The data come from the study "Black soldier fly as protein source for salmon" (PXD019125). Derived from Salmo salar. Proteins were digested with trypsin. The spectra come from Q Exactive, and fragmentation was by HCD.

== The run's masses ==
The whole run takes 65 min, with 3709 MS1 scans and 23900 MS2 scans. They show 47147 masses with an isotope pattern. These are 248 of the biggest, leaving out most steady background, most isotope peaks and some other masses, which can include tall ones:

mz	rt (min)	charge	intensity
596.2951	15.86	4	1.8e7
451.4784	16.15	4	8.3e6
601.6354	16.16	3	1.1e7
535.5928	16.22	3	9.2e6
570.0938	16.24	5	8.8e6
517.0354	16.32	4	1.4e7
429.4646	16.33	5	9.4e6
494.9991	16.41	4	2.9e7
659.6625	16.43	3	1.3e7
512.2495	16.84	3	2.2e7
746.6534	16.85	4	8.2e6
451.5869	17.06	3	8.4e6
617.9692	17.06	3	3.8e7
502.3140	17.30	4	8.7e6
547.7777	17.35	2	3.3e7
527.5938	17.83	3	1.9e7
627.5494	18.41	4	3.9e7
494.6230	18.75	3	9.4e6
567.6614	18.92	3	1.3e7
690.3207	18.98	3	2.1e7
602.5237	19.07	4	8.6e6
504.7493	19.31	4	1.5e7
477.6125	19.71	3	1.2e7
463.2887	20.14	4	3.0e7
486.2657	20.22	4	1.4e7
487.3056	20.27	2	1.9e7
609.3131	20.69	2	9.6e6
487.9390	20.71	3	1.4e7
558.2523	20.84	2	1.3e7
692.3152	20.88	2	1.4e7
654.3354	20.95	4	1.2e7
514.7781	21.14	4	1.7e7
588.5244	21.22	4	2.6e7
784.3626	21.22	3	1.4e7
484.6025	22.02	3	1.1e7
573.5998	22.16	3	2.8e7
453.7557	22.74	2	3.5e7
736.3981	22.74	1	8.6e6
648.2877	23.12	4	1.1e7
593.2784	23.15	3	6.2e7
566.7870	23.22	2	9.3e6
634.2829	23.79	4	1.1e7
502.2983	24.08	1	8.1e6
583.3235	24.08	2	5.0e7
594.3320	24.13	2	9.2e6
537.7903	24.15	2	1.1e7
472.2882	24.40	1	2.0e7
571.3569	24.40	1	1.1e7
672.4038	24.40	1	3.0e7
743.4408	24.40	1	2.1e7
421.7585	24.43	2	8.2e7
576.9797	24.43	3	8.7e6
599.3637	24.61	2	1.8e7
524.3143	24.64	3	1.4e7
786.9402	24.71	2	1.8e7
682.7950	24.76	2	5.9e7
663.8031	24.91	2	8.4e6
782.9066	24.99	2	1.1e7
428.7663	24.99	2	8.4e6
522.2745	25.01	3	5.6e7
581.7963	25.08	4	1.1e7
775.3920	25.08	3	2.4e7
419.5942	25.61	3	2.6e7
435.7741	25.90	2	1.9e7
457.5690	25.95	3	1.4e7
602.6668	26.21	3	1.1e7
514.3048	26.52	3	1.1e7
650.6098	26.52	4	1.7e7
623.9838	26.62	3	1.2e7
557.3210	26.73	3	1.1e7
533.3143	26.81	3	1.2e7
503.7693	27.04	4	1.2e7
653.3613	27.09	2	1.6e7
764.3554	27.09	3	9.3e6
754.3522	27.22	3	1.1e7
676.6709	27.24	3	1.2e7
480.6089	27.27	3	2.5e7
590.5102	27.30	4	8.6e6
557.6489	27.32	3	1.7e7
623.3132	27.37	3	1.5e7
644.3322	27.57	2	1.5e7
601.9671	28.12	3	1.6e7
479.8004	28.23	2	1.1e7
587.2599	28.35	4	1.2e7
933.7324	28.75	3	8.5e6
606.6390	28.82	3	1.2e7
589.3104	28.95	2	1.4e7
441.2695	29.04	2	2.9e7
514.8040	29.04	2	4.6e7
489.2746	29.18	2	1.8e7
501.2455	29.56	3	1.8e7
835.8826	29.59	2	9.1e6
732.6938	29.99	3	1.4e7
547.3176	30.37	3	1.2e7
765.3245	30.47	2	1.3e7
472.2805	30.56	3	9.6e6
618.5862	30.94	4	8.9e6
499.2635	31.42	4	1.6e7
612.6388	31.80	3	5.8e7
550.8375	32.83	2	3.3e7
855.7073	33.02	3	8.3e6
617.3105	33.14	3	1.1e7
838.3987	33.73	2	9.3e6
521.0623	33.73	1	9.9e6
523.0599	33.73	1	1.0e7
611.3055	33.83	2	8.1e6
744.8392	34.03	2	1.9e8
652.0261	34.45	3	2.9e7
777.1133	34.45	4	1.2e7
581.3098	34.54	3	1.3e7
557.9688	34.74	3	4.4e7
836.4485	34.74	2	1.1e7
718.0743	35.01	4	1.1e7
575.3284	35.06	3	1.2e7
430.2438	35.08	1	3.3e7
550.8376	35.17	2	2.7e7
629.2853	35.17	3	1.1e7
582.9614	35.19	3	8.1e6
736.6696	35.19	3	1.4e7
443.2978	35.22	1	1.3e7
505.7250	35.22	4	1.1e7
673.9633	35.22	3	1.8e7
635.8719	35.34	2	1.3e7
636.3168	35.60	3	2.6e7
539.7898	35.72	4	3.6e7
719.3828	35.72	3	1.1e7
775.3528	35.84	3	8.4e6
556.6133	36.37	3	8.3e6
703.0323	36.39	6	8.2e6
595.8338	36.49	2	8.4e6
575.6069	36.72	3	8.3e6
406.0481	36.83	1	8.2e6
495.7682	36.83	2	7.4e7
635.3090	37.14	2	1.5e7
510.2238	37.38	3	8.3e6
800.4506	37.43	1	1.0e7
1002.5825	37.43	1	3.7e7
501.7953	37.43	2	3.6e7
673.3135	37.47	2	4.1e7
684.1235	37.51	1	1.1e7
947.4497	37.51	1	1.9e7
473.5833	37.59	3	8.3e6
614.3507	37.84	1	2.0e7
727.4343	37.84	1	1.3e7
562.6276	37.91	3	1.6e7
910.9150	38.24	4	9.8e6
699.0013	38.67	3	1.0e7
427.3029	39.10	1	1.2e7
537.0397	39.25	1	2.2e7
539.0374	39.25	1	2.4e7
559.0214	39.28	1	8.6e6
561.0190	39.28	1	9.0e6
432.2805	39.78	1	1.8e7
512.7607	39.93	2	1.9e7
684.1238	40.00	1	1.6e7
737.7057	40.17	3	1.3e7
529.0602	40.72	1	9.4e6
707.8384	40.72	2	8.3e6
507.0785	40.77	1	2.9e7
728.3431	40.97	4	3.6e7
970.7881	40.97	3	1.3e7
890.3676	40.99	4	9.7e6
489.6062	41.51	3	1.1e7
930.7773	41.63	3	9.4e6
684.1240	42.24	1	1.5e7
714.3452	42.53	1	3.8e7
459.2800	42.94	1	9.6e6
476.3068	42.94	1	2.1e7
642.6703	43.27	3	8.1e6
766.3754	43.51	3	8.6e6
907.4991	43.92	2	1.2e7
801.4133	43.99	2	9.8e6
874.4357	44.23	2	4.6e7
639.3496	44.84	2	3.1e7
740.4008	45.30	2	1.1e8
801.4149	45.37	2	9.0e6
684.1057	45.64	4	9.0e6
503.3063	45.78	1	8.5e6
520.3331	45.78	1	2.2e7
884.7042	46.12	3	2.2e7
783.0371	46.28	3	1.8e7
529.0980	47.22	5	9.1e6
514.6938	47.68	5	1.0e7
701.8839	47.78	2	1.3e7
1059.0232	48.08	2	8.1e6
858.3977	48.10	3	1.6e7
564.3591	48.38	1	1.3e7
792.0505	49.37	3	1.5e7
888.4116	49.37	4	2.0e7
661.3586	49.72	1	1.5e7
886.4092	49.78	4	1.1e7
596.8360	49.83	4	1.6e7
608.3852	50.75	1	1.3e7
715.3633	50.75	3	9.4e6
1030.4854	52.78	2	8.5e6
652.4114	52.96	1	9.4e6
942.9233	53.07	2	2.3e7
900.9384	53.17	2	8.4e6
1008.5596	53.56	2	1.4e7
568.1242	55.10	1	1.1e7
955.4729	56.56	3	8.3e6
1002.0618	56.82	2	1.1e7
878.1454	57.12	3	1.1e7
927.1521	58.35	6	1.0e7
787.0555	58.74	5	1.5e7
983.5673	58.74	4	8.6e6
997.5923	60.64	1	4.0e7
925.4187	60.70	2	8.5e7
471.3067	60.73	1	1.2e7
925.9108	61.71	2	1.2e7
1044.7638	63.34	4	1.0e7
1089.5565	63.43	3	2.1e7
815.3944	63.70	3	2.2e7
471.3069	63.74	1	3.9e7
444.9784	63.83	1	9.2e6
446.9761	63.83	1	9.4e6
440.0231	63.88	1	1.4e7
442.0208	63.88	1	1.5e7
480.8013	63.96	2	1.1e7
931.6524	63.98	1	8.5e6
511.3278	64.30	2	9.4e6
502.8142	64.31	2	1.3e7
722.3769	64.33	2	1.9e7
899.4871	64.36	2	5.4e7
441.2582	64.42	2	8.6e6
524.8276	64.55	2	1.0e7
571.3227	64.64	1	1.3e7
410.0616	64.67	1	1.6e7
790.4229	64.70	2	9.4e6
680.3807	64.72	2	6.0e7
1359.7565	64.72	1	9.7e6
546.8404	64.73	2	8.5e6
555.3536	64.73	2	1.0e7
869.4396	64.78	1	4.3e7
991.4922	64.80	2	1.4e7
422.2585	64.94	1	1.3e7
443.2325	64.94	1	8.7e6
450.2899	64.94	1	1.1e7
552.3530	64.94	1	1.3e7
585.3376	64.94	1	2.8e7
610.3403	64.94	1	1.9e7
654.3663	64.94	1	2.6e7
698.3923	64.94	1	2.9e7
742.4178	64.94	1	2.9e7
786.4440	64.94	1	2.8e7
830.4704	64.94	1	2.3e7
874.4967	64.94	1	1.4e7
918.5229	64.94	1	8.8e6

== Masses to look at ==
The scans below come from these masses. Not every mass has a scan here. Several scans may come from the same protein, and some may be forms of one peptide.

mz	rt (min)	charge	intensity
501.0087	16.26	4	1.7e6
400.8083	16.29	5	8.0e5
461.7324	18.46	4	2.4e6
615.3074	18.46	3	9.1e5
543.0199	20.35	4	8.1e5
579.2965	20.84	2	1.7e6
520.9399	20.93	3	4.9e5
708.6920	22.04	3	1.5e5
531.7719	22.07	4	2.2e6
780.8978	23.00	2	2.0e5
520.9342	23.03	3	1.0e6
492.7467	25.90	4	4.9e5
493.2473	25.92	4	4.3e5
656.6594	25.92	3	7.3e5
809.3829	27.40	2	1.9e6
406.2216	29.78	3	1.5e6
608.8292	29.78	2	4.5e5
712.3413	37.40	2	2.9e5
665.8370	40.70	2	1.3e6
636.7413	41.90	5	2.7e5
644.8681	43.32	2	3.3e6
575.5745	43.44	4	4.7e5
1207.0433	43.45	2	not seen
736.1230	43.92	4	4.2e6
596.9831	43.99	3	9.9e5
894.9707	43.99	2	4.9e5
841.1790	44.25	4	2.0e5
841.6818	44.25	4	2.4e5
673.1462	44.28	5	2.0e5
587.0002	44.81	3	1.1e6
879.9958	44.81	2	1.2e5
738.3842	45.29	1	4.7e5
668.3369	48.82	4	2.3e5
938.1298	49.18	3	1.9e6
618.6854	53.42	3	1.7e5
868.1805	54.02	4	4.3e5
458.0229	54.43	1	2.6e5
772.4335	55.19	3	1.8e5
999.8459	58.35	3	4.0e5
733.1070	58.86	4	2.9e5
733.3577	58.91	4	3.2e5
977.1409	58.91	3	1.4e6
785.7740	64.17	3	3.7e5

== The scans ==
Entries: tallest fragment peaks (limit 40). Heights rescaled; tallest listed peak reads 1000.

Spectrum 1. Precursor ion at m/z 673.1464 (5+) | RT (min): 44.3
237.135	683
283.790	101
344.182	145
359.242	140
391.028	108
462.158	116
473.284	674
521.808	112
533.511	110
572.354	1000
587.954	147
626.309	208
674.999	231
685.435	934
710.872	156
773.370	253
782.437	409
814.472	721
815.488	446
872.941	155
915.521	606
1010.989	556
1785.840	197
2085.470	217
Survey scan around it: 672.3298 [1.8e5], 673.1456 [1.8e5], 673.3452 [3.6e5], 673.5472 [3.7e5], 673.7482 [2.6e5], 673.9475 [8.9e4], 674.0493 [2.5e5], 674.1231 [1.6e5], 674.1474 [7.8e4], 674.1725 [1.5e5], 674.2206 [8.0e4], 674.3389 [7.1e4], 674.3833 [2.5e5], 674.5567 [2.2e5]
Proposed sequence: HVTLDKSWKGSDHEASLEPSELTELVNAIR
ID confidence: 90%
Fragment annotation: b2 237.135, internal ELT 344.182, y3 359.242, y4 473.284, y5 572.354, y6 685.435, y7 814.472, y8 915.521, b18^2+ 1010.989

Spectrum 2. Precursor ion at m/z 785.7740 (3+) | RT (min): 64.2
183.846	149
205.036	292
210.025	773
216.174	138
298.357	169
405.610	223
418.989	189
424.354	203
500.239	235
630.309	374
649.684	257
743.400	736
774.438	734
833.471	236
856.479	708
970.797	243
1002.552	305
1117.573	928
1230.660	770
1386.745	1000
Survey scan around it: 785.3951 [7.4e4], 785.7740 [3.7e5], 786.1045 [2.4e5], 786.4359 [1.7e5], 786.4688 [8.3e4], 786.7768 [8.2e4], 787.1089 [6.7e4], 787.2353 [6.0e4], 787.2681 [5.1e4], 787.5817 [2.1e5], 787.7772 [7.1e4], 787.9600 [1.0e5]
Proposed sequence: (+42.01)-SKTVGDILIGVLDDLGEAELKK
ID confidence: 90%
Fragment annotation: b6 630.309, b7 743.400, y7 774.438, b8 856.479, y9 1002.552, y10 1117.573, y11 1230.660, y13 1386.745

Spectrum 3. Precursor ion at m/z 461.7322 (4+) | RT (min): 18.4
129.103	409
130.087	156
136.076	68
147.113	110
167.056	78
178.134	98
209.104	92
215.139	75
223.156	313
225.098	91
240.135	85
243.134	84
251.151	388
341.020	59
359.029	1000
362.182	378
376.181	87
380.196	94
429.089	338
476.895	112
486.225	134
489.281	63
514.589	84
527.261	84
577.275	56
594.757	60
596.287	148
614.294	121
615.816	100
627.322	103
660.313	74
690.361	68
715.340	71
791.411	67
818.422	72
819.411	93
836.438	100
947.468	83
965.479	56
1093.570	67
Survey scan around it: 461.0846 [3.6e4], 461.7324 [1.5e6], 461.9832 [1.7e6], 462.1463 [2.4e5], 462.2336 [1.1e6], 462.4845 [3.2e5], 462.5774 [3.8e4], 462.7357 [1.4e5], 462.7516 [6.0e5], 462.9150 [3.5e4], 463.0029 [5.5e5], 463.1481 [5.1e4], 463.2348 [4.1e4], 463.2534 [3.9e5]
Proposed sequence: HLEFSHEQYRELQK
ID confidence: 99%
Fragment annotation: y1-H2O 129.103, y1-NH3 130.087, immonium Y 136.076, y1 147.113, a2 223.156, b2 251.151, b3-H2O 362.182, b6^2+ 376.181, b3 380.196, b11^3+ 486.225, b4 527.261, internal EQYR 577.275, b5-H2O 596.287, b5 614.294, y9^2+ 615.816, y8 1093.570

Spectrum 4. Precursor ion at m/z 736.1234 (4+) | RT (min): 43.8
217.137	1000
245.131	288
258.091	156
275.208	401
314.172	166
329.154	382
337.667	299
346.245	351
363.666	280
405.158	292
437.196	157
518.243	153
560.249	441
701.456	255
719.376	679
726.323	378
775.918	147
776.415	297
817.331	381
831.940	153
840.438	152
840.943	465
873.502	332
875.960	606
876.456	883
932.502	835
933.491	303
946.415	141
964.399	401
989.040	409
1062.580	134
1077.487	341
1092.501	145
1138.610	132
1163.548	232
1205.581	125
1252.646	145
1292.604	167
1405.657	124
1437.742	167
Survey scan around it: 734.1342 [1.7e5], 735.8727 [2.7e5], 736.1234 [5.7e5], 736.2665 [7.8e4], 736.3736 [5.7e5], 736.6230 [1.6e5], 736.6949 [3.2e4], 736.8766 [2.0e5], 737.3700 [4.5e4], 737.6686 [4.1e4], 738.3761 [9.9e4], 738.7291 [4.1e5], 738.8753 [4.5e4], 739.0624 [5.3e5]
Proposed sequence: MIGGSNPC(+57.02)FIIAEIGQNHQGDIEIAKK selected as M+1
ID confidence: 99%
Fragment annotation: a2 217.137, b2 245.131, internal PC(+57.02) 258.091, y2 275.208, internal IAE 314.172, y3 346.245, internal PC(+57.02)F 405.158, internal PC(+57.02)FI 518.243, b6 560.249, y6 701.456, y13^2+ 719.376, y14^2+ 775.918, y14^2+ isotope 776.415, b8 817.331, y15^2+ 840.438, y15^2+ isotope 840.943, y8 873.502, y16^2+ 875.960, y16^2+ isotope 876.456, y17^2+ 932.502, b9 964.399, y18^2+ 989.040, y19^2+ 1062.580, b10 1077.487, y10 1138.610, y13 1437.742

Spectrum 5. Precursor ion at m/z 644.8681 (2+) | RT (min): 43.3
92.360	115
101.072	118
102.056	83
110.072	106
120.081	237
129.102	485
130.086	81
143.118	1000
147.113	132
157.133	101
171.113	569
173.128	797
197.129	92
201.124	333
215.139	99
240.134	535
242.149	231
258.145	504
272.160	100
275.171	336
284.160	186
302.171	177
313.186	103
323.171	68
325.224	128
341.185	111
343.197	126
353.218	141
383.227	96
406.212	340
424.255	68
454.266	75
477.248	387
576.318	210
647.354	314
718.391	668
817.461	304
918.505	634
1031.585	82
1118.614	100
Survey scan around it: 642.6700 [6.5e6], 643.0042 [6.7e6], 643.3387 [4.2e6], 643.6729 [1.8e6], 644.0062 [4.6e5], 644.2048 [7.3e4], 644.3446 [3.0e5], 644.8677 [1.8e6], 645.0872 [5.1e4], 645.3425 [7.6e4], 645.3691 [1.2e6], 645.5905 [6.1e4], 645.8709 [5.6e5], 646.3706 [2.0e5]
Proposed sequence: GISITVAAVAMGAK
ID confidence: 99%
Fragment annotation: y1-H2O 129.102, y1-NH3 130.086, a2 143.118, y1 147.113, b2 171.113, internal IT-H2O 197.129, y2-NH3 201.124, internal IT 215.139, b3-H2O 240.134, internal VAA 242.149, b3 258.145, internal TVA 272.160, y3 275.171, internal SIT-H2O 284.160, internal SIT 302.171, internal AAVA 313.186, internal TVAA 343.197, b4-H2O 353.218, y4 406.212, b5-H2O 454.266, y5 477.248, y6 576.318, y7 647.354, y8 718.391, y9 817.461, y10 918.505, y11 1031.585, y12 1118.614

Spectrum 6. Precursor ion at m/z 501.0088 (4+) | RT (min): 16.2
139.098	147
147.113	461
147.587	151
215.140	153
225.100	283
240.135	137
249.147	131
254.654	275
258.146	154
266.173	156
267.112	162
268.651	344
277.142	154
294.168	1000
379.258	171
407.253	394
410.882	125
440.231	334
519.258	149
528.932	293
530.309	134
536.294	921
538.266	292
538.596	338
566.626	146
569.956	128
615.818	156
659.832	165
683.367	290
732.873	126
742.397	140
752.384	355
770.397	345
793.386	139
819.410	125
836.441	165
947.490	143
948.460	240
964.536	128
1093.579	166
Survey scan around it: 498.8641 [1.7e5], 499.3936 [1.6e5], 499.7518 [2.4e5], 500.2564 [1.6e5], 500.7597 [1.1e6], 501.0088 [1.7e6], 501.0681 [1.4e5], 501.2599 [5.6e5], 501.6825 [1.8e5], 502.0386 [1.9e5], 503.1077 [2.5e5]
Proposed sequence: RHLEFSHEQYRELQK selected as M+1
ID confidence: 99%
Fragment annotation: y1 147.113, b2^2+ 147.587, internal SH 225.100, y2-NH3 258.146, a2 266.173, internal HE 267.112, b4^2+ 268.651, b2-NH3 277.142, b2 294.168, a3 379.258, b3 407.253, y9^3+ 410.882, b4 536.294, b12^3+ 538.266, b12^3+ isotope 538.596, y9^2+ 615.818, b5 683.367, y11^2+ 732.873, b6-H2O 752.384, b6 770.397, y7-NH3 947.490, y7 964.536, y8 1093.579

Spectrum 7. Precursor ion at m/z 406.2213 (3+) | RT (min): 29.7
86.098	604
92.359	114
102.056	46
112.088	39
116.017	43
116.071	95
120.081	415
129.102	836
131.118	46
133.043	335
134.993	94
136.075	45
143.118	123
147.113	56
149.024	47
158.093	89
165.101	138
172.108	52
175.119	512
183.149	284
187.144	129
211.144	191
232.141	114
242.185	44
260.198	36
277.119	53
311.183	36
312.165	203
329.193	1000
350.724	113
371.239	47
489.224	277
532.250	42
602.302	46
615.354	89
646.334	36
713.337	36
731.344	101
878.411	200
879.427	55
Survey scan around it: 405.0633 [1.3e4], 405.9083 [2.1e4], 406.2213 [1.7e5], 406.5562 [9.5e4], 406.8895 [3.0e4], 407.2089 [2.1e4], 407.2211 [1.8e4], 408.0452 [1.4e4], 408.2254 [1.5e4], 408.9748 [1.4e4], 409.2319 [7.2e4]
Proposed sequence: PLKFELC(+57.02)PGR
ID confidence: 99%
Fragment annotation: immonium L/I 86.098, immonium E 102.056, immonium R-NH3 112.088, immonium F 120.081, immonium C(cam) 133.043, y1-NH3 158.093, y3^2+ 165.101, y1 175.119, a2 183.149, b2 211.144, y2 232.141, internal LK 242.185, internal FE 277.119, y3-H2O 311.183, y3-NH3 312.165, y3 329.193, y4 489.224, y5 602.302, b5 615.354, y6-H2O 713.337, y6 731.344, y7 878.411

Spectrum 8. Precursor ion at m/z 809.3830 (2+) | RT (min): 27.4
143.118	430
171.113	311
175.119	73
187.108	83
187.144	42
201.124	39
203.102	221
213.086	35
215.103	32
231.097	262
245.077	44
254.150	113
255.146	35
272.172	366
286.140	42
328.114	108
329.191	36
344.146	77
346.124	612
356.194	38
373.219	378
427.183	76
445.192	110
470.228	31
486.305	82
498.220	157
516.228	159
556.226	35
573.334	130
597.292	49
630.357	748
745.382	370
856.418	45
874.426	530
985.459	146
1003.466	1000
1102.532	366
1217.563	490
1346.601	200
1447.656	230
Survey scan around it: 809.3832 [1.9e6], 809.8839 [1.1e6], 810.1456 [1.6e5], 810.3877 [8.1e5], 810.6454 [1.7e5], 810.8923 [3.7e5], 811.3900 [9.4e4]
Proposed sequence: AVTEDVEEDGSITPR
ID confidence: 99%
Fragment annotation: a2 143.118, b2 171.113, y1 175.119, internal DV-CO 187.108, internal VT 201.124, internal TE-CO 203.102, internal TE-H2O 213.086, internal DV 215.103, internal TE 231.097, internal ED 245.077, b3-H2O 254.150, y2-NH3 255.146, y2 272.172, internal TED-H2O 328.114, internal EDV 344.146, internal TED 346.124, y3-NH3 356.194, y3 373.219, internal VTED 445.192, y4 486.305, b5-H2O 498.220, b5 516.228, y5 573.334, b6-H2O 597.292, y6 630.357, y7 745.382, y8-H2O 856.418, y8 874.426, y9-H2O 985.459, y9 1003.466, y10 1102.532, y11 1217.563, b13 1346.601, y13 1447.656

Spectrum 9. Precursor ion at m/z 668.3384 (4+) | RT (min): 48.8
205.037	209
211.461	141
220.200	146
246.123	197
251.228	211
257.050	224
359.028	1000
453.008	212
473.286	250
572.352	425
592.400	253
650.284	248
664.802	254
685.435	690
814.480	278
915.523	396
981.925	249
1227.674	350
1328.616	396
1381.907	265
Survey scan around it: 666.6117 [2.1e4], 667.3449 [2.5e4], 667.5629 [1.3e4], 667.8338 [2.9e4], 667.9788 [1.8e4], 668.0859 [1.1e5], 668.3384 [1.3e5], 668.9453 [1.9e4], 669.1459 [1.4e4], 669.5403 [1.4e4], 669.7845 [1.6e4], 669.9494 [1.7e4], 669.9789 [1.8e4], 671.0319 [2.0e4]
Proposed sequence: SWKGSDHEASLEPSELTELVNAIR selected as M+2
ID confidence: 60%
Not ruled out: other, probability 40%
Fragment annotation: a2 246.123, y4 473.286, y5 572.352, y6 685.435, y7 814.480, y8 915.523, y11-NH3 1227.674

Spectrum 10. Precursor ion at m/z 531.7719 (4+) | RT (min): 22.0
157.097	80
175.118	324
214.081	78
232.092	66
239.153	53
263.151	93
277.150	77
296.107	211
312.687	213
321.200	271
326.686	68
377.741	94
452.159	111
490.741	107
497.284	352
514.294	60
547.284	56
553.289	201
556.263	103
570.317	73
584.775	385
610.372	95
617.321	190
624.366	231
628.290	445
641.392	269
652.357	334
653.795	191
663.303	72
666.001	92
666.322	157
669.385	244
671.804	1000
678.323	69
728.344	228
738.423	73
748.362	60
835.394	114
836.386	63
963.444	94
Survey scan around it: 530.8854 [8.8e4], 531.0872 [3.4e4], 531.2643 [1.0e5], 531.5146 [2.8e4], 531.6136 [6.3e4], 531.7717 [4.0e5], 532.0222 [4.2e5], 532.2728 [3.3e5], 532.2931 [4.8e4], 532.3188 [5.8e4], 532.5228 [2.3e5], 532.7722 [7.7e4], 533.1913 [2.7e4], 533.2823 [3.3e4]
Proposed sequence: KGRPMVISSGMQSMATMRR
ID confidence: 99%
Fragment annotation: y1 175.118, internal SSG-H2O 214.081, internal SSG 232.092, b5-NH3^2+ 277.150, b6-NH3^2+ 326.686, y8^2+ 490.741, b5-NH3 553.289, y9^2+ 556.263, b5 570.317, y10^2+ 584.775, y5-NH3 617.321, y11^2+ 628.290, a6 641.392, b6-NH3 652.357, y18^3+ 666.001, b6 669.385, y12^2+ 671.804, y13^2+ 728.344, y6-NH3 748.362, y7-NH3 835.394, y8-NH3 963.444

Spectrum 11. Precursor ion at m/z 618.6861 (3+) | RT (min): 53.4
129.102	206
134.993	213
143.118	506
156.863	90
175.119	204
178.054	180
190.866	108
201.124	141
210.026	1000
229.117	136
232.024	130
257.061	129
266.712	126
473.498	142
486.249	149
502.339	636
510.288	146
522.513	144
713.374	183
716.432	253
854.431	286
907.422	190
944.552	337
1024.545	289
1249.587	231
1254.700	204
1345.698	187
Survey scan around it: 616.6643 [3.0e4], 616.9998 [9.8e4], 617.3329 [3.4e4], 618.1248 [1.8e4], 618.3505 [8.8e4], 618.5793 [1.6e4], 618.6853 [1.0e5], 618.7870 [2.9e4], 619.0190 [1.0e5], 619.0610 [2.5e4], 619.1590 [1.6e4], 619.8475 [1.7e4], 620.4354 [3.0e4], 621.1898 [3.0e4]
Proposed sequence: GIVEKADPVDLVDILTR selected as M+1
ID confidence: 90%
Fragment annotation: a2 143.118, y1 175.119, y4 502.339, b5-NH3 510.288, b7 713.374, y6 716.432, y8 944.552, b10 1024.545

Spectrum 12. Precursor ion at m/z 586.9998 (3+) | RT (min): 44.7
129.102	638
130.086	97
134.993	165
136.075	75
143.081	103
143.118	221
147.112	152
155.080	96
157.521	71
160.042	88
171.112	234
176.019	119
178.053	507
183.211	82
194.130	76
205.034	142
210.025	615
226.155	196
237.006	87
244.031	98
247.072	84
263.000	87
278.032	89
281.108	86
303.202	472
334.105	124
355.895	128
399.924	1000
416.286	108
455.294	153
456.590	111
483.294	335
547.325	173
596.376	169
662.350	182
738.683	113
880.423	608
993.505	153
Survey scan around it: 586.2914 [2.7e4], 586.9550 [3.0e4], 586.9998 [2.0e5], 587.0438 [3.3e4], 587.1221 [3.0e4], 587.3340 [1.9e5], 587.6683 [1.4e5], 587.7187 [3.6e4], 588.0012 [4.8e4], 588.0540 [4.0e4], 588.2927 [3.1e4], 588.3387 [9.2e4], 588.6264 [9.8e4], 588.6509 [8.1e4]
Proposed sequence: VAIPKGTVLSMDMLGVK
ID confidence: 99%
Fragment annotation: y1-H2O 129.102, y1-NH3 130.086, a2 143.118, y1 147.112, b2 171.112, y3 303.202, internal SMD 334.105, y4 416.286, internal PKGTV 483.294, y5 547.325, internal PKGTVL 596.376, y6 662.350, y8 880.423, y9 993.505

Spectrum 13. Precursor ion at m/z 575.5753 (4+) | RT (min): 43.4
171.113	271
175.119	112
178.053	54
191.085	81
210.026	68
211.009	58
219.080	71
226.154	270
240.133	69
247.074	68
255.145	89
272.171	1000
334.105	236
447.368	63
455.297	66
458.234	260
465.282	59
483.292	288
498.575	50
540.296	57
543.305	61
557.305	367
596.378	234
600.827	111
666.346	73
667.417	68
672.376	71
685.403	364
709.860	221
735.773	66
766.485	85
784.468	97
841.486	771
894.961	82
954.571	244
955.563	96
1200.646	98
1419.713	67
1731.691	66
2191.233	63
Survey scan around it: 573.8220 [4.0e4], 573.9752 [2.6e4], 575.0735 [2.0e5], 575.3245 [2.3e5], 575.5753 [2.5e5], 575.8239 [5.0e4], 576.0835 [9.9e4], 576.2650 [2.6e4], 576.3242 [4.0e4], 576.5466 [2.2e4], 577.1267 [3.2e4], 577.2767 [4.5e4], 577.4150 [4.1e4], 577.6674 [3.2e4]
Proposed sequence: VAIPKGTVLSMDMLGVKVGEPR selected as M+2
ID confidence: 99%
Fragment annotation: b2 171.113, y1 175.119, internal SM-CO 191.085, internal SM 219.080, internal PK 226.154, internal MD 247.074, y2-NH3 255.145, y2 272.171, internal SMD 334.105, y4 458.234, internal PKGTV 483.292, y10^2+ 543.305, y5 557.305, internal PKGTVL 596.378, y11^2+ 600.827, y12^2+ 666.346, b7 667.417, y6 685.403, y13^2+ 709.860, b8 766.485, y7 784.468, y8 841.486, y17^2+ 894.961, y9 954.571, y11 1200.646

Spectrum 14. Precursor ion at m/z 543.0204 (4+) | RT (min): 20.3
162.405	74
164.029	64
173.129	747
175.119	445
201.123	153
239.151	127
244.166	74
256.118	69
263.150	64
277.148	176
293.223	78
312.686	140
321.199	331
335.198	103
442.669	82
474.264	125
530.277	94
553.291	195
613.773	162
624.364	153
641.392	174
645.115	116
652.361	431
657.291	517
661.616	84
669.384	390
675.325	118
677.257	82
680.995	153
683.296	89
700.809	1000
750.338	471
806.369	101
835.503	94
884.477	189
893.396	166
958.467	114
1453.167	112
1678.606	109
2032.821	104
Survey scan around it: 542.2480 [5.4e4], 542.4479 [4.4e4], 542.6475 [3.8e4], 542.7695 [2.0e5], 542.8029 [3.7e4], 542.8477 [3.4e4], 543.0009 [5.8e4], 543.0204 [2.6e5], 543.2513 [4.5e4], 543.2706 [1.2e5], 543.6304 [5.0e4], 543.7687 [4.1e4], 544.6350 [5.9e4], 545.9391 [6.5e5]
Proposed sequence: KGRPMVVSSGMQSMETMRR selected as M+1
ID confidence: 90%
Fragment annotation: y1 175.119, b5-NH3^2+ 277.148, b6^2+ 335.198, b5-NH3 553.291, y10^2+ 613.773, a6 641.392, b6-NH3 652.361, y11^2+ 657.291, b6 669.384, y5-NH3 675.325, y12^2+ 700.809, y13^2+ 750.338, y6-NH3 806.369, y7-NH3 893.396

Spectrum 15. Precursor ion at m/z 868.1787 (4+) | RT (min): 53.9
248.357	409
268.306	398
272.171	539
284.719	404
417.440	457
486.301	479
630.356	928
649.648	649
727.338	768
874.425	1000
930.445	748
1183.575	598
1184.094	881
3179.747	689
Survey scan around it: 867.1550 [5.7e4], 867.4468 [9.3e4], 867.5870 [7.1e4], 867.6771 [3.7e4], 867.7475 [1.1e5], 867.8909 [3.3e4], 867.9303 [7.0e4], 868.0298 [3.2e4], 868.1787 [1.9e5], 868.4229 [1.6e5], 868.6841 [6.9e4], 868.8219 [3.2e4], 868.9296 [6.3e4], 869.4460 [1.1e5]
Proposed sequence: VGEPRGVSPEDMAQLVGKAVTEDVEEDGSITPR selected as M+2
ID confidence: 60%
Not ruled out: other, probability 40%
Fragment annotation: y2 272.171, y4 486.301, y6 630.356, b14^2+ 727.338, y8 874.425, b23^2+ 1183.575

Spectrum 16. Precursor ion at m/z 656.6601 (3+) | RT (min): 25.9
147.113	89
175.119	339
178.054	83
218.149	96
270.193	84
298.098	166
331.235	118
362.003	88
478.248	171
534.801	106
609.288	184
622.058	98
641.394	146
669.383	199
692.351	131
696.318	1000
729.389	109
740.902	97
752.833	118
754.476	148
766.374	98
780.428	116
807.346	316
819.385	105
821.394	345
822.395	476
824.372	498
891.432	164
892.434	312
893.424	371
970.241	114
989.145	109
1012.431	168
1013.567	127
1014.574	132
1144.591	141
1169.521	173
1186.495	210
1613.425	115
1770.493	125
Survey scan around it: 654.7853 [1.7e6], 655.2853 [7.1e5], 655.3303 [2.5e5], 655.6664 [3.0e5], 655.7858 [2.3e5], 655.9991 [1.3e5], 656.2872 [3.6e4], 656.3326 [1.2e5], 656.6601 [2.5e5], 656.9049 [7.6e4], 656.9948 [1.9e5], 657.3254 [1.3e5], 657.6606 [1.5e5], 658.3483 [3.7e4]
Proposed sequence: KGRPMVISSGMQSMATMR
ID confidence: 99%
Fragment annotation: y1 175.119, y4 478.248, y5 609.288, a6 641.394, b6 669.383, y6 696.318, y7-NH3 807.346, y7 824.372, y9 1012.431, b10 1013.567, b10 isotope 1014.574, b11 1144.591, y11 1186.495

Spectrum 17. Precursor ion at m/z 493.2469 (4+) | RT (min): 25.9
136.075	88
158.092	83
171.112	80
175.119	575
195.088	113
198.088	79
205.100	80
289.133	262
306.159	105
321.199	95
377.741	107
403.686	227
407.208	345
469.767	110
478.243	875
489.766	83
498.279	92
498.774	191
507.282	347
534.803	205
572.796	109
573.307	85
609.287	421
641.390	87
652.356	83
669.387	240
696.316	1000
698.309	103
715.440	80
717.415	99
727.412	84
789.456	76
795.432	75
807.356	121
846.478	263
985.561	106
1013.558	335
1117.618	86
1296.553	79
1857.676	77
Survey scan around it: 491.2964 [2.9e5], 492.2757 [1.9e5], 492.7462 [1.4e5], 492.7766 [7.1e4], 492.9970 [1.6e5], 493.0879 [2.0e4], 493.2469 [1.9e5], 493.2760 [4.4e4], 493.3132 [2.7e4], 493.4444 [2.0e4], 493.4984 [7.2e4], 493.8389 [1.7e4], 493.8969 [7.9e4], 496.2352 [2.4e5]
Proposed sequence: KGRPMVISSGMQSMATMR selected as M+2
ID confidence: 99%
Fragment annotation: y1-NH3 158.092, y1 175.119, y2-NH3 289.133, y2 306.159, y7-H2O^2+ 403.686, y3 407.208, b9-H2O^2+ 469.767, y4 478.243, b10-H2O^2+ 498.279, b10^2+ 507.282, b11^2+ 572.796, y5 609.287, a6 641.390, b6-NH3 652.356, b6 669.387, y6 696.316, y7-NH3 807.356, a10 985.561, b10 1013.558

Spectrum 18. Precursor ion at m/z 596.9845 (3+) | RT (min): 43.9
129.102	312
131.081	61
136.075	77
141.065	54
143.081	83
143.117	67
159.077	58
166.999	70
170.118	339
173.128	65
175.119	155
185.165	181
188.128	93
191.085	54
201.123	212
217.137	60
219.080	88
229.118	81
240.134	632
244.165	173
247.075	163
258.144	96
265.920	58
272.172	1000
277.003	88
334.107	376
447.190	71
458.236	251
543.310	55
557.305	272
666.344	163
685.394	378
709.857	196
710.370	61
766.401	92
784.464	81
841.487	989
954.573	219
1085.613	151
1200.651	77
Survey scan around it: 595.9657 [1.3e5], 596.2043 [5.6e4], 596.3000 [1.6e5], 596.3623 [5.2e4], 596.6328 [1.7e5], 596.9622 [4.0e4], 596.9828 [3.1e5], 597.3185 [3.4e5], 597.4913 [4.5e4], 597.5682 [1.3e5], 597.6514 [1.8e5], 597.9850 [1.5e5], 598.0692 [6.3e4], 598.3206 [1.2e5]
Proposed sequence: GTVLSMDMLGVKVGEPR
ID confidence: 99%
Fragment annotation: a2 131.081, b2-H2O 141.065, b2 159.077, internal TV-CO 173.128, y1 175.119, internal SM-CO 191.085, internal TV 201.123, internal SM 219.080, b3-H2O 240.134, internal MD 247.075, b3 258.144, y2 272.172, internal SMD 334.107, internal LSMD 447.190, y4 458.236, y10^2+ 543.310, y5 557.305, y6 685.394, y13^2+ 709.857, y14^2+ 766.401, y7 784.464, y8 841.487, y9 954.573, y10 1085.613, y11 1200.651

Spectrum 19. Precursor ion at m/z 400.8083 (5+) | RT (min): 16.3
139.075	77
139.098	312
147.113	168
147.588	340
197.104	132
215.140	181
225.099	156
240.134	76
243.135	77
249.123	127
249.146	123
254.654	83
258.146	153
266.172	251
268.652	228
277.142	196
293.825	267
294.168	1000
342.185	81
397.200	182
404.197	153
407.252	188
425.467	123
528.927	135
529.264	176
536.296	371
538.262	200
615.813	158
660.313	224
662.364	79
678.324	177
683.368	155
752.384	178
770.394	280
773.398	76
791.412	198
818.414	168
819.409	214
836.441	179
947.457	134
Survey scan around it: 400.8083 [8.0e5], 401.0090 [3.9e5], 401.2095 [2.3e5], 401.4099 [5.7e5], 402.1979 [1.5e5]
Compared with scan 3, the neutral mass is about 156.11 Da heavier. Shared peaks include that scan's y1 and y9^2+. Moved by the same mass, divided by the ion's charge: that scan's b2 to 407.252 (b3 here), b3 to 536.296 (b4 here), b4 to 683.368 (b5 here), b5 to 770.394 (b6 here), b11^3+ to 538.262 (b12^3+ here).
Proposed sequence: RHLEFSHEQYRELQK
ID confidence: 99%
Fragment annotation: b2-NH3^2+ 139.075, y1 147.113, b2^2+ 147.588, internal SH-CO 197.104, internal LE-CO 215.140, internal SH 225.099, internal LE 243.135, y2-NH3 258.146, a2 266.172, b4^2+ 268.652, b2-NH3 277.142, b2 294.168, b5^2+ 342.185, b3 407.252, b4 536.296, b12^3+ 538.262, y9^2+ 615.813, b5 683.368, b6-H2O 752.384, b6 770.394

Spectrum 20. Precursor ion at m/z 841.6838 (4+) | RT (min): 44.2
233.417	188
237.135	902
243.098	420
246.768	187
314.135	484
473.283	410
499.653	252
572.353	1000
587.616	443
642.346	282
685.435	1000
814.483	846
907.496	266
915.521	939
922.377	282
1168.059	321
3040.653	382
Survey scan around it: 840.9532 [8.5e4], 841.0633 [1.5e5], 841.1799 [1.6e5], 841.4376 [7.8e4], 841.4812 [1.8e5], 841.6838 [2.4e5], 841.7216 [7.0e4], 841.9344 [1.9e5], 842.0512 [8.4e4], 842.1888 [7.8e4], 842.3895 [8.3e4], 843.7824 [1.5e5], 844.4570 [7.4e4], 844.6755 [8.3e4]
Proposed sequence: HVTLDKSWKGSDHEASLEPSELTELVNAIR selected as M+2
ID confidence: 60%
Not ruled out: other, probability 40%
Fragment annotation: b2 237.135, internal EPS 314.135, y4 473.283, y5 572.353, y6 685.435, y7 814.483, y8 915.521

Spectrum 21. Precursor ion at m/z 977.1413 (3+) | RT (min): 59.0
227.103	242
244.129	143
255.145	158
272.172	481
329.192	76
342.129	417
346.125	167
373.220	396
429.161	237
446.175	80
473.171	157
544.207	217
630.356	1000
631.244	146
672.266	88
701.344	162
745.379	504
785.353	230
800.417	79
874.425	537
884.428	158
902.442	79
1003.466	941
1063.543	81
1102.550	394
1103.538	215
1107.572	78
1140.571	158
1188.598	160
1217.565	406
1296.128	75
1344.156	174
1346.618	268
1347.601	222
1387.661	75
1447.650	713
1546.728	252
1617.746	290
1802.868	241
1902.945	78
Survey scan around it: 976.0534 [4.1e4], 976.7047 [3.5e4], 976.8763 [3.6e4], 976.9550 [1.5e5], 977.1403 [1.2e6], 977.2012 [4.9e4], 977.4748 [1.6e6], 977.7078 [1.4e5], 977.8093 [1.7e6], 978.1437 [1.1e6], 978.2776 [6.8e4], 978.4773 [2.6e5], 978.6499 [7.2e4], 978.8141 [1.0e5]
Compared with scan 8, the neutral mass is about 1311.65 Da heavier. Recurring here: that scan's y3, y6, y7, y8, y9, y10, y11 and y13.
Proposed sequence: GVSPEDMAQLVGKAVTEDVEEDGSITPR
ID confidence: 99%
Fragment annotation: internal PE 227.103, b3 244.129, y2-NH3 255.145, y2 272.172, internal PED 342.129, internal TED 346.125, y3 373.220, internal SPED 429.161, internal PEDM 473.171, internal PEDMA 544.207, y6 630.356, internal PEDMAQ 672.266, y7 745.379, y8 874.425, y9 1003.466, y20-NH3^2+ 1063.543, y10 1102.550, y21^2+ 1107.572, y11 1217.565, y12 1346.618, y13 1447.650, y14 1546.728, y15 1617.746, y17 1802.868

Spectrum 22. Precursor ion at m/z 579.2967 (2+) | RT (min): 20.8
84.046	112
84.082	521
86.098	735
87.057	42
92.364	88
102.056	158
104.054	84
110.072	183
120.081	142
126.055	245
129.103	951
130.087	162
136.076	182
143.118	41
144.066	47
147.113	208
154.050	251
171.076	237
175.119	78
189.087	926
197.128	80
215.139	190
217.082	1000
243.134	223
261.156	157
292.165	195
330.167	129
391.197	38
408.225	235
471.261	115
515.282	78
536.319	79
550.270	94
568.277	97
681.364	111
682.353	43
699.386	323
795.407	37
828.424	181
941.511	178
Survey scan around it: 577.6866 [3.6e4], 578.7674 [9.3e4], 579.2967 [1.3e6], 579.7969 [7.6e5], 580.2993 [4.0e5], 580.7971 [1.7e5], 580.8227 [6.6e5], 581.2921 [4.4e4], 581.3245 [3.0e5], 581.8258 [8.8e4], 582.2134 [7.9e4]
Proposed sequence: SELEYKFNK
ID confidence: 99%
Fragment annotation: immonium E-H2O 84.046, immonium K-NH3 84.082, immonium L/I 86.098, immonium N 87.057, immonium E 102.056, immonium F 120.081, y1-H2O 129.103, y1-NH3 130.087, immonium Y 136.076, y1 147.113, a2 189.087, internal EL-CO 215.139, b2 217.082, internal EL 243.134, y2 261.156, internal YK 292.165, b3 330.167, y3-NH3 391.197, y3 408.225, y7^2+ 471.261, y4 536.319, internal EYKF 568.277, y5-NH3 682.353, y5 699.386, y6 828.424, y7 941.511

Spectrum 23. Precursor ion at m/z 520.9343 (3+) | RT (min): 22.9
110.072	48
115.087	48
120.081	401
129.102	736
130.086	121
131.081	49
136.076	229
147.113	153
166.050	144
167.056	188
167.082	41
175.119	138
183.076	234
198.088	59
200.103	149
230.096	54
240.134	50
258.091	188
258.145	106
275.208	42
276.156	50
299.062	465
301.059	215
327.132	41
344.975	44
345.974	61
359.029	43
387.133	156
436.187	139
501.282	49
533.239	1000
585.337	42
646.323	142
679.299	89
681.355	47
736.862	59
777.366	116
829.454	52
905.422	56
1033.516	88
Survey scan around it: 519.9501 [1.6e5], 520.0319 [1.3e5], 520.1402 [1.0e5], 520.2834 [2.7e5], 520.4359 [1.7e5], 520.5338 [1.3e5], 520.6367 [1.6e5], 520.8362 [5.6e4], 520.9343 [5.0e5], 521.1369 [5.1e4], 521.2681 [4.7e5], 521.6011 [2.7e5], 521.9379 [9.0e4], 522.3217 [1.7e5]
Proposed sequence: AQGTGIKQMLPC(+57.02)EK
ID confidence: 99%
Fragment annotation: y1-H2O 129.102, y1-NH3 130.086, y1 147.113, b2-NH3 183.076, b2 200.103, internal PC(+57.02)-CO 230.096, internal PC(+57.02) 258.091, y2-H2O 258.145, y2 276.156, internal PC(+57.02)E 387.133, y3 436.187, internal IKQM 501.282, y4 533.239, y5 646.323, y12^2+ 681.355, y13-NH3^2+ 736.862, y6 777.366, y7 905.422, y8 1033.516

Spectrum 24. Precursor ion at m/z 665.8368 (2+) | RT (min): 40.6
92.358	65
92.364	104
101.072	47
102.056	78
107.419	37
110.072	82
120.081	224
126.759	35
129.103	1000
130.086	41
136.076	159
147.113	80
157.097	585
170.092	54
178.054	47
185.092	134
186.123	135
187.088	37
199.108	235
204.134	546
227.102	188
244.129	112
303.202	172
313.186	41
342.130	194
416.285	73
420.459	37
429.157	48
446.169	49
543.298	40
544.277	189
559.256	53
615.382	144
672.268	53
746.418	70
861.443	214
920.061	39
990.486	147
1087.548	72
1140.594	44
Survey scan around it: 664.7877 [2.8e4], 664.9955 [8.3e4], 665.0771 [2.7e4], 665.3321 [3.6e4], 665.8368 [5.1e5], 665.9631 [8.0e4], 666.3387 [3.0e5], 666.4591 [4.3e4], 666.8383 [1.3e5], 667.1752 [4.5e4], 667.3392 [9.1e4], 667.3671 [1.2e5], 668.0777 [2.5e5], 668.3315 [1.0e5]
Proposed sequence: GVSPEDMAQLVGK
ID confidence: 99%
Fragment annotation: immonium Q 101.072, immonium E 102.056, a2 129.103, y1-NH3 130.086, y1 147.113, b2 157.097, internal SP 185.092, y2-H2O 186.123, internal PE-CO 199.108, y2 204.134, internal PE 227.102, b3 244.129, y3 303.202, internal AQL 313.186, internal PED 342.130, y4 416.285, internal DMAQ 446.169, y10^2+ 544.277, y6 615.382, internal PEDMAQ 672.268, y7 746.418, y8 861.443, y9 990.486, y10 1087.548

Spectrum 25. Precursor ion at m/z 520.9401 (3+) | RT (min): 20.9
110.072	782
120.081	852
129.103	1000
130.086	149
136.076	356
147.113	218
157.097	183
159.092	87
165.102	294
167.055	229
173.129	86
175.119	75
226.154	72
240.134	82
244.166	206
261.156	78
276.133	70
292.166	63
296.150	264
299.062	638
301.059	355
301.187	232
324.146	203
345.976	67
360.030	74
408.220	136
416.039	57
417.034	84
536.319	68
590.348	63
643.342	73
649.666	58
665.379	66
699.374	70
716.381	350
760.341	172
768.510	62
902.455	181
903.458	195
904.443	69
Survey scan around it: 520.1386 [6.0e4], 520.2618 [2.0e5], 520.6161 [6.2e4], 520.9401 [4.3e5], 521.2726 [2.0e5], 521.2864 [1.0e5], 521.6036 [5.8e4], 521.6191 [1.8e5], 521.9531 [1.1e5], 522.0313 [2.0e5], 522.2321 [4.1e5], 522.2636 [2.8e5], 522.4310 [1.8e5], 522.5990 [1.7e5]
Relative to scan 22, the neutral mass is about 403.22 Da heavier. Shared peaks include that scan's y1, y2, y3 and y4.
Proposed sequence: FQKSELEYKFNK
ID confidence: 99%
Fragment annotation: immonium F 120.081, y1-H2O 129.103, y1-NH3 130.086, immonium Y 136.076, y1 147.113, y2 261.156, b2 276.133, y3 408.220, y4 536.319, y10^2+ 643.342

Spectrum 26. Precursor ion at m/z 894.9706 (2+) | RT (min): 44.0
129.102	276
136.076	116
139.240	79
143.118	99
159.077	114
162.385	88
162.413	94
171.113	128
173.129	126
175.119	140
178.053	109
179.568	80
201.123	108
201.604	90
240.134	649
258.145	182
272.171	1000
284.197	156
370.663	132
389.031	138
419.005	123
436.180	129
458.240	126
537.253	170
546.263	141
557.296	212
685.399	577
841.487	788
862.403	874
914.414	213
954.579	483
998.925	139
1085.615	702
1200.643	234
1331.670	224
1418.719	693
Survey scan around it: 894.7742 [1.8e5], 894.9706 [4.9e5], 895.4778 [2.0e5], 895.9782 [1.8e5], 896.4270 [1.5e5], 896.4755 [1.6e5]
Same neutral mass as scan 18, in a different charge state and at about the same time. Shared peaks include scan 18's y2, y4, y5, y6, y8, y9, y10 and y11.
Proposed sequence: GTVLSMDMLGVKVGEPR
ID confidence: 99%
Fragment annotation: internal LG-CO 143.118, b2 159.077, internal LG 171.113, internal TV-CO 173.129, y1 175.119, internal TV 201.123, b3-H2O 240.134, b3 258.145, y2 272.171, y4 458.240, y5 557.296, y6 685.399, y8 841.487, y9 954.579, y10 1085.615, y11 1200.643, y12 1331.670, y13 1418.719

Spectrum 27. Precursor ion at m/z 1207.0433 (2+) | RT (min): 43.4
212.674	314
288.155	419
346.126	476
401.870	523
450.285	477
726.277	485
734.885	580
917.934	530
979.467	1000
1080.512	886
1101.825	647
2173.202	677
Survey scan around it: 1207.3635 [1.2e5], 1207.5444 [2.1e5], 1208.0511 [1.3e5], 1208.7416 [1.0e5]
Proposed sequence: SVTEDVEEDESITPDVVDSYGK
ID confidence: 60%
Not ruled out: other, probability 40%
Fragment annotation: b3 288.155, internal TED 346.126, y9 979.467, y10 1080.512

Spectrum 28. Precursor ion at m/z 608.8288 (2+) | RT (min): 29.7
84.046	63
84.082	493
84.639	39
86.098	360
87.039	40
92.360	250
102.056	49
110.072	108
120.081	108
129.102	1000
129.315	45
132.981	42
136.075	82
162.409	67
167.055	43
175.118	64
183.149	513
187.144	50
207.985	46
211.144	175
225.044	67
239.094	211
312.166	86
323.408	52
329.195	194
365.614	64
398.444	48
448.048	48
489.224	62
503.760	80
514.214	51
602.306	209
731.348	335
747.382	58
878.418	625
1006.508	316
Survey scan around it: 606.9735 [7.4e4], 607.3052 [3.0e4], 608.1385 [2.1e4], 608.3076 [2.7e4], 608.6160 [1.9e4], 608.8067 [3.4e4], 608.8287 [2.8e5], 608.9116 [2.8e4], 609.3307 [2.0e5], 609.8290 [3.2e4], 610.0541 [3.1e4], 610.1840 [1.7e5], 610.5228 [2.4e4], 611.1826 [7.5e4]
Same neutral mass as scan 7, in a different charge state and at about the same time. Shared peaks include scan 7's b2, y1, y3, y4, y5, y6 and y7.
Proposed sequence: PLKFELC(+57.02)PGR
ID confidence: 99%
Fragment annotation: immonium E-H2O 84.046, immonium K-NH3 84.082, immonium L/I 86.098, immonium E 102.056, immonium F 120.081, y1 175.118, a2 183.149, b2 211.144, y3-NH3 312.166, y3 329.195, y4 489.224, y8^2+ 503.760, y5 602.306, y6 731.348, y7 878.418, y8 1006.508

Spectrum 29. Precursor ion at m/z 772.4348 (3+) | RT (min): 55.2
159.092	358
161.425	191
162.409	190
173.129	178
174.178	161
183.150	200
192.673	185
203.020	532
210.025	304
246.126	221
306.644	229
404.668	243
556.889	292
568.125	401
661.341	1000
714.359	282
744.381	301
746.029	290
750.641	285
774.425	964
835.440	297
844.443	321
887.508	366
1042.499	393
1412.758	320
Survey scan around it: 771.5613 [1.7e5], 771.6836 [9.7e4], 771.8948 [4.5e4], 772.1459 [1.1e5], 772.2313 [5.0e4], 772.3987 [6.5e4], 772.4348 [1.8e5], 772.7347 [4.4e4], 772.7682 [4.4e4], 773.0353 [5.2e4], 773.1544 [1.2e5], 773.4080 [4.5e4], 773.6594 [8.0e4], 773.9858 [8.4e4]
Proposed sequence: SKTVGDILIGVLDDLGEAELKK selected as M+2
ID confidence: 40%
Not ruled out: other, probability 60%
Fragment annotation: b3^2+ 159.092, y7 774.425, y8 887.508

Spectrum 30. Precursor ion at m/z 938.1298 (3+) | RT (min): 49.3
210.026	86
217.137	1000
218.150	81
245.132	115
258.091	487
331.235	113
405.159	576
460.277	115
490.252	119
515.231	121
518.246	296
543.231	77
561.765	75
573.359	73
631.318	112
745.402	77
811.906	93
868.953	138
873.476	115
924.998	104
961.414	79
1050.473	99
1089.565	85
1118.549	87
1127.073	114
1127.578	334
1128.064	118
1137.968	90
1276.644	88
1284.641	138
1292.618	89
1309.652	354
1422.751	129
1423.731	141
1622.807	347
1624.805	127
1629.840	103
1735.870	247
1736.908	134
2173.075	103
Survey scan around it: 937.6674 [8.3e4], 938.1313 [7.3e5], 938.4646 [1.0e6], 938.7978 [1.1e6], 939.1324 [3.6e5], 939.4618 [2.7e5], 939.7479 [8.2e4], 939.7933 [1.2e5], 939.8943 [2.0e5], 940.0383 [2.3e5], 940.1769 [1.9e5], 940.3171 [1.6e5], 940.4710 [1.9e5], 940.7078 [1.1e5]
Proposed sequence: MIGGSNPC(+57.02)FIIAEIGQNHQGDIEIAK
ID confidence: 99%
Fragment annotation: a2 217.137, y2 218.150, b2 245.132, internal PC(+57.02) 258.091, y3 331.235, internal PC(+57.02)F 405.159, y4 460.277, internal PC(+57.02)FI 518.246, b6-NH3 543.231, y5 573.359, y7 745.402, y15^2+ 811.906, y8 873.476, y17^2+ 924.998, y20-NH3^2+ 1118.549, y20^2+ 1127.073, y24^2+ 1284.641, y12-NH3 1292.618, y12 1309.652, y13 1422.751, y15 1622.807, y16 1735.870

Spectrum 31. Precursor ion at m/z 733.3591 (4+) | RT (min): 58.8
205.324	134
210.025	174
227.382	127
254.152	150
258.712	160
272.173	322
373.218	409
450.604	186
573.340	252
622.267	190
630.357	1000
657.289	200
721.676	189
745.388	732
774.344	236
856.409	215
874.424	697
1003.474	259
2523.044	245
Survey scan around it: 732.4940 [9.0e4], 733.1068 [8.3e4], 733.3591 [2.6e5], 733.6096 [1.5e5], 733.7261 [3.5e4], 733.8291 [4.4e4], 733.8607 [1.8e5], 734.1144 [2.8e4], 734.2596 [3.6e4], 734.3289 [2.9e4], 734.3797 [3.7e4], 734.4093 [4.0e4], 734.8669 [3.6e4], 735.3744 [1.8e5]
Proposed sequence: GVSPEDMAQLVGKAVTEDVEEDGSITPR selected as M+1
ID confidence: 90%
Fragment annotation: y2 272.173, y3 373.218, y5 573.340, y6 630.357, y7 745.388, y8-H2O 856.409, y8 874.424, y9 1003.474

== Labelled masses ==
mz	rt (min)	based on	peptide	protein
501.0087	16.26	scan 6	RHLEFSHEQYRELQK selected as M+1	Sialic acid synthase (A0ABM3F5Q7)
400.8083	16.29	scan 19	RHLEFSHEQYRELQK	Sialic acid synthase (A0ABM3F5Q7)
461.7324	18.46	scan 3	HLEFSHEQYRELQK	Sialic acid synthase (A0ABM3F5Q7)
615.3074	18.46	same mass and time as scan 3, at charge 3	HLEFSHEQYRELQK	Sialic acid synthase (A0ABM3F5Q7)
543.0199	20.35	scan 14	KGRPMVVSSGMQSMETMRR selected as M+1	a variant or close relative of Sialic acid synthase (A0ABM3F5Q7)
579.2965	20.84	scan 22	SELEYKFNK	Sialic acid synthase (A0ABM3F5Q7)
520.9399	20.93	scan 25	FQKSELEYKFNK	Sialic acid synthase (A0ABM3F5Q7)
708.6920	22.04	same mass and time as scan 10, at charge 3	KGRPMVISSGMQSMATMRR	Sialic acid synthase (A0ABM3F5Q7)
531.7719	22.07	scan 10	KGRPMVISSGMQSMATMRR	Sialic acid synthase (A0ABM3F5Q7)
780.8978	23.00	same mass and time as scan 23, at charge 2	AQGTGIKQMLPC(+57.02)EK	Sialic acid synthase (A0ABM3F5Q7)
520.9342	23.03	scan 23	AQGTGIKQMLPC(+57.02)EK	Sialic acid synthase (A0ABM3F5Q7)
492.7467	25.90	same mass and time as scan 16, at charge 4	KGRPMVISSGMQSMATMR	Sialic acid synthase (A0ABM3F5Q7)
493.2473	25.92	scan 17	KGRPMVISSGMQSMATMR selected as M+2	Sialic acid synthase (A0ABM3F5Q7)
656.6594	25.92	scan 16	KGRPMVISSGMQSMATMR	Sialic acid synthase (A0ABM3F5Q7)
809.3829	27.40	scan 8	AVTEDVEEDGSITPR	Sialic acid synthase (A0ABM3F5Q7)
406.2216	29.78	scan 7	PLKFELC(+57.02)PGR	Sialic acid synthase (A0ABM3F5Q7)
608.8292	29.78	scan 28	PLKFELC(+57.02)PGR	Sialic acid synthase (A0ABM3F5Q7)
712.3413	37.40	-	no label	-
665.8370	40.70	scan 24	GVSPEDMAQLVGK	Sialic acid synthase (A0ABM3F5Q7)
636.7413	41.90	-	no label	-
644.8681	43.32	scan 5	GISITVAAVAMGAK	Sialic acid synthase (A0ABM3F5Q7)
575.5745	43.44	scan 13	VAIPKGTVLSMDMLGVKVGEPR selected as M+2	Sialic acid synthase (A0ABM3F5Q7)
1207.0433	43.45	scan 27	SVTEDVEEDESITPDVVDSYGK (uncertain)	a variant or close relative of Sialic acid synthase (A0ABM3F5Q7), if the peptide is right
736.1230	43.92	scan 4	MIGGSNPC(+57.02)FIIAEIGQNHQGDIEIAKK selected as M+1	Sialic acid synthase (A0ABM3F5Q7)
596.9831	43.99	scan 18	GTVLSMDMLGVKVGEPR	Sialic acid synthase (A0ABM3F5Q7)
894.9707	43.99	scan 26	GTVLSMDMLGVKVGEPR	Sialic acid synthase (A0ABM3F5Q7)
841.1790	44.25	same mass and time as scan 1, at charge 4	HVTLDKSWKGSDHEASLEPSELTELVNAIR	a variant or close relative of Sialic acid synthase (A0ABM3F5Q7)
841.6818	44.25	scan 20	HVTLDKSWKGSDHEASLEPSELTELVNAIR selected as M+2 (uncertain)	a variant or close relative of Sialic acid synthase (A0ABM3F5Q7), if the peptide is right
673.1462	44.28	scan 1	HVTLDKSWKGSDHEASLEPSELTELVNAIR	a variant or close relative of Sialic acid synthase (A0ABM3F5Q7)
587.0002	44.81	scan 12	VAIPKGTVLSMDMLGVK	Sialic acid synthase (A0ABM3F5Q7)
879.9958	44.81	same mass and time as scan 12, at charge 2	VAIPKGTVLSMDMLGVK	Sialic acid synthase (A0ABM3F5Q7)
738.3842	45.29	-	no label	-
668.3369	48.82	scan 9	SWKGSDHEASLEPSELTELVNAIR selected as M+2 (uncertain)	a variant or close relative of Sialic acid synthase (A0ABM3F5Q7), if the peptide is right
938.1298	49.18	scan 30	MIGGSNPC(+57.02)FIIAEIGQNHQGDIEIAK	Sialic acid synthase (A0ABM3F5Q7)
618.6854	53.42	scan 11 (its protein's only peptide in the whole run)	GIVEKADPVDLVDILTR selected as M+1	ASC (rests on one peptide)
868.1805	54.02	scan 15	VGEPRGVSPEDMAQLVGKAVTEDVEEDGSITPR selected as M+2 (uncertain)	Sialic acid synthase (A0ABM3F5Q7), if the peptide is right
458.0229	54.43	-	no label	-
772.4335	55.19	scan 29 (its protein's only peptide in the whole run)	SKTVGDILIGVLDDLGEAELKK selected as M+2 (only a guess)	ASC, if the peptide is right (rests on one peptide)
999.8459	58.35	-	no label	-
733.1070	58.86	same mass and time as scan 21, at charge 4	GVSPEDMAQLVGKAVTEDVEEDGSITPR	Sialic acid synthase (A0ABM3F5Q7)
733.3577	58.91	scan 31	GVSPEDMAQLVGKAVTEDVEEDGSITPR selected as M+1	Sialic acid synthase (A0ABM3F5Q7)
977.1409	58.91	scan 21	GVSPEDMAQLVGKAVTEDVEEDGSITPR	Sialic acid synthase (A0ABM3F5Q7)
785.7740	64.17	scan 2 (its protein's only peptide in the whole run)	(+42.01)-SKTVGDILIGVLDDLGEAELKK	ASC (rests on one peptide)

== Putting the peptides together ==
- Scans 1, 3, 4, 5, 6, 7, 8, 10, 12, 13, 14, 16, 17, 18, 19, 21, 22, 23, 24, 25, 26, 28, 30 and 31: 19 peptides of Sialic acid synthase (LOC123744189, A0ABM3F5Q7) or of its close relatives. Scans 9, 15, 20 and 27 may belong here too.
- Scans 2 and 11: 2 peptides of Apoptosis-associated speck-like protein containing a CARD (ASC, B9EMD0). These scans cover residues 2-23 and 40-56 of its 201 residues. Scan 29 may belong here too.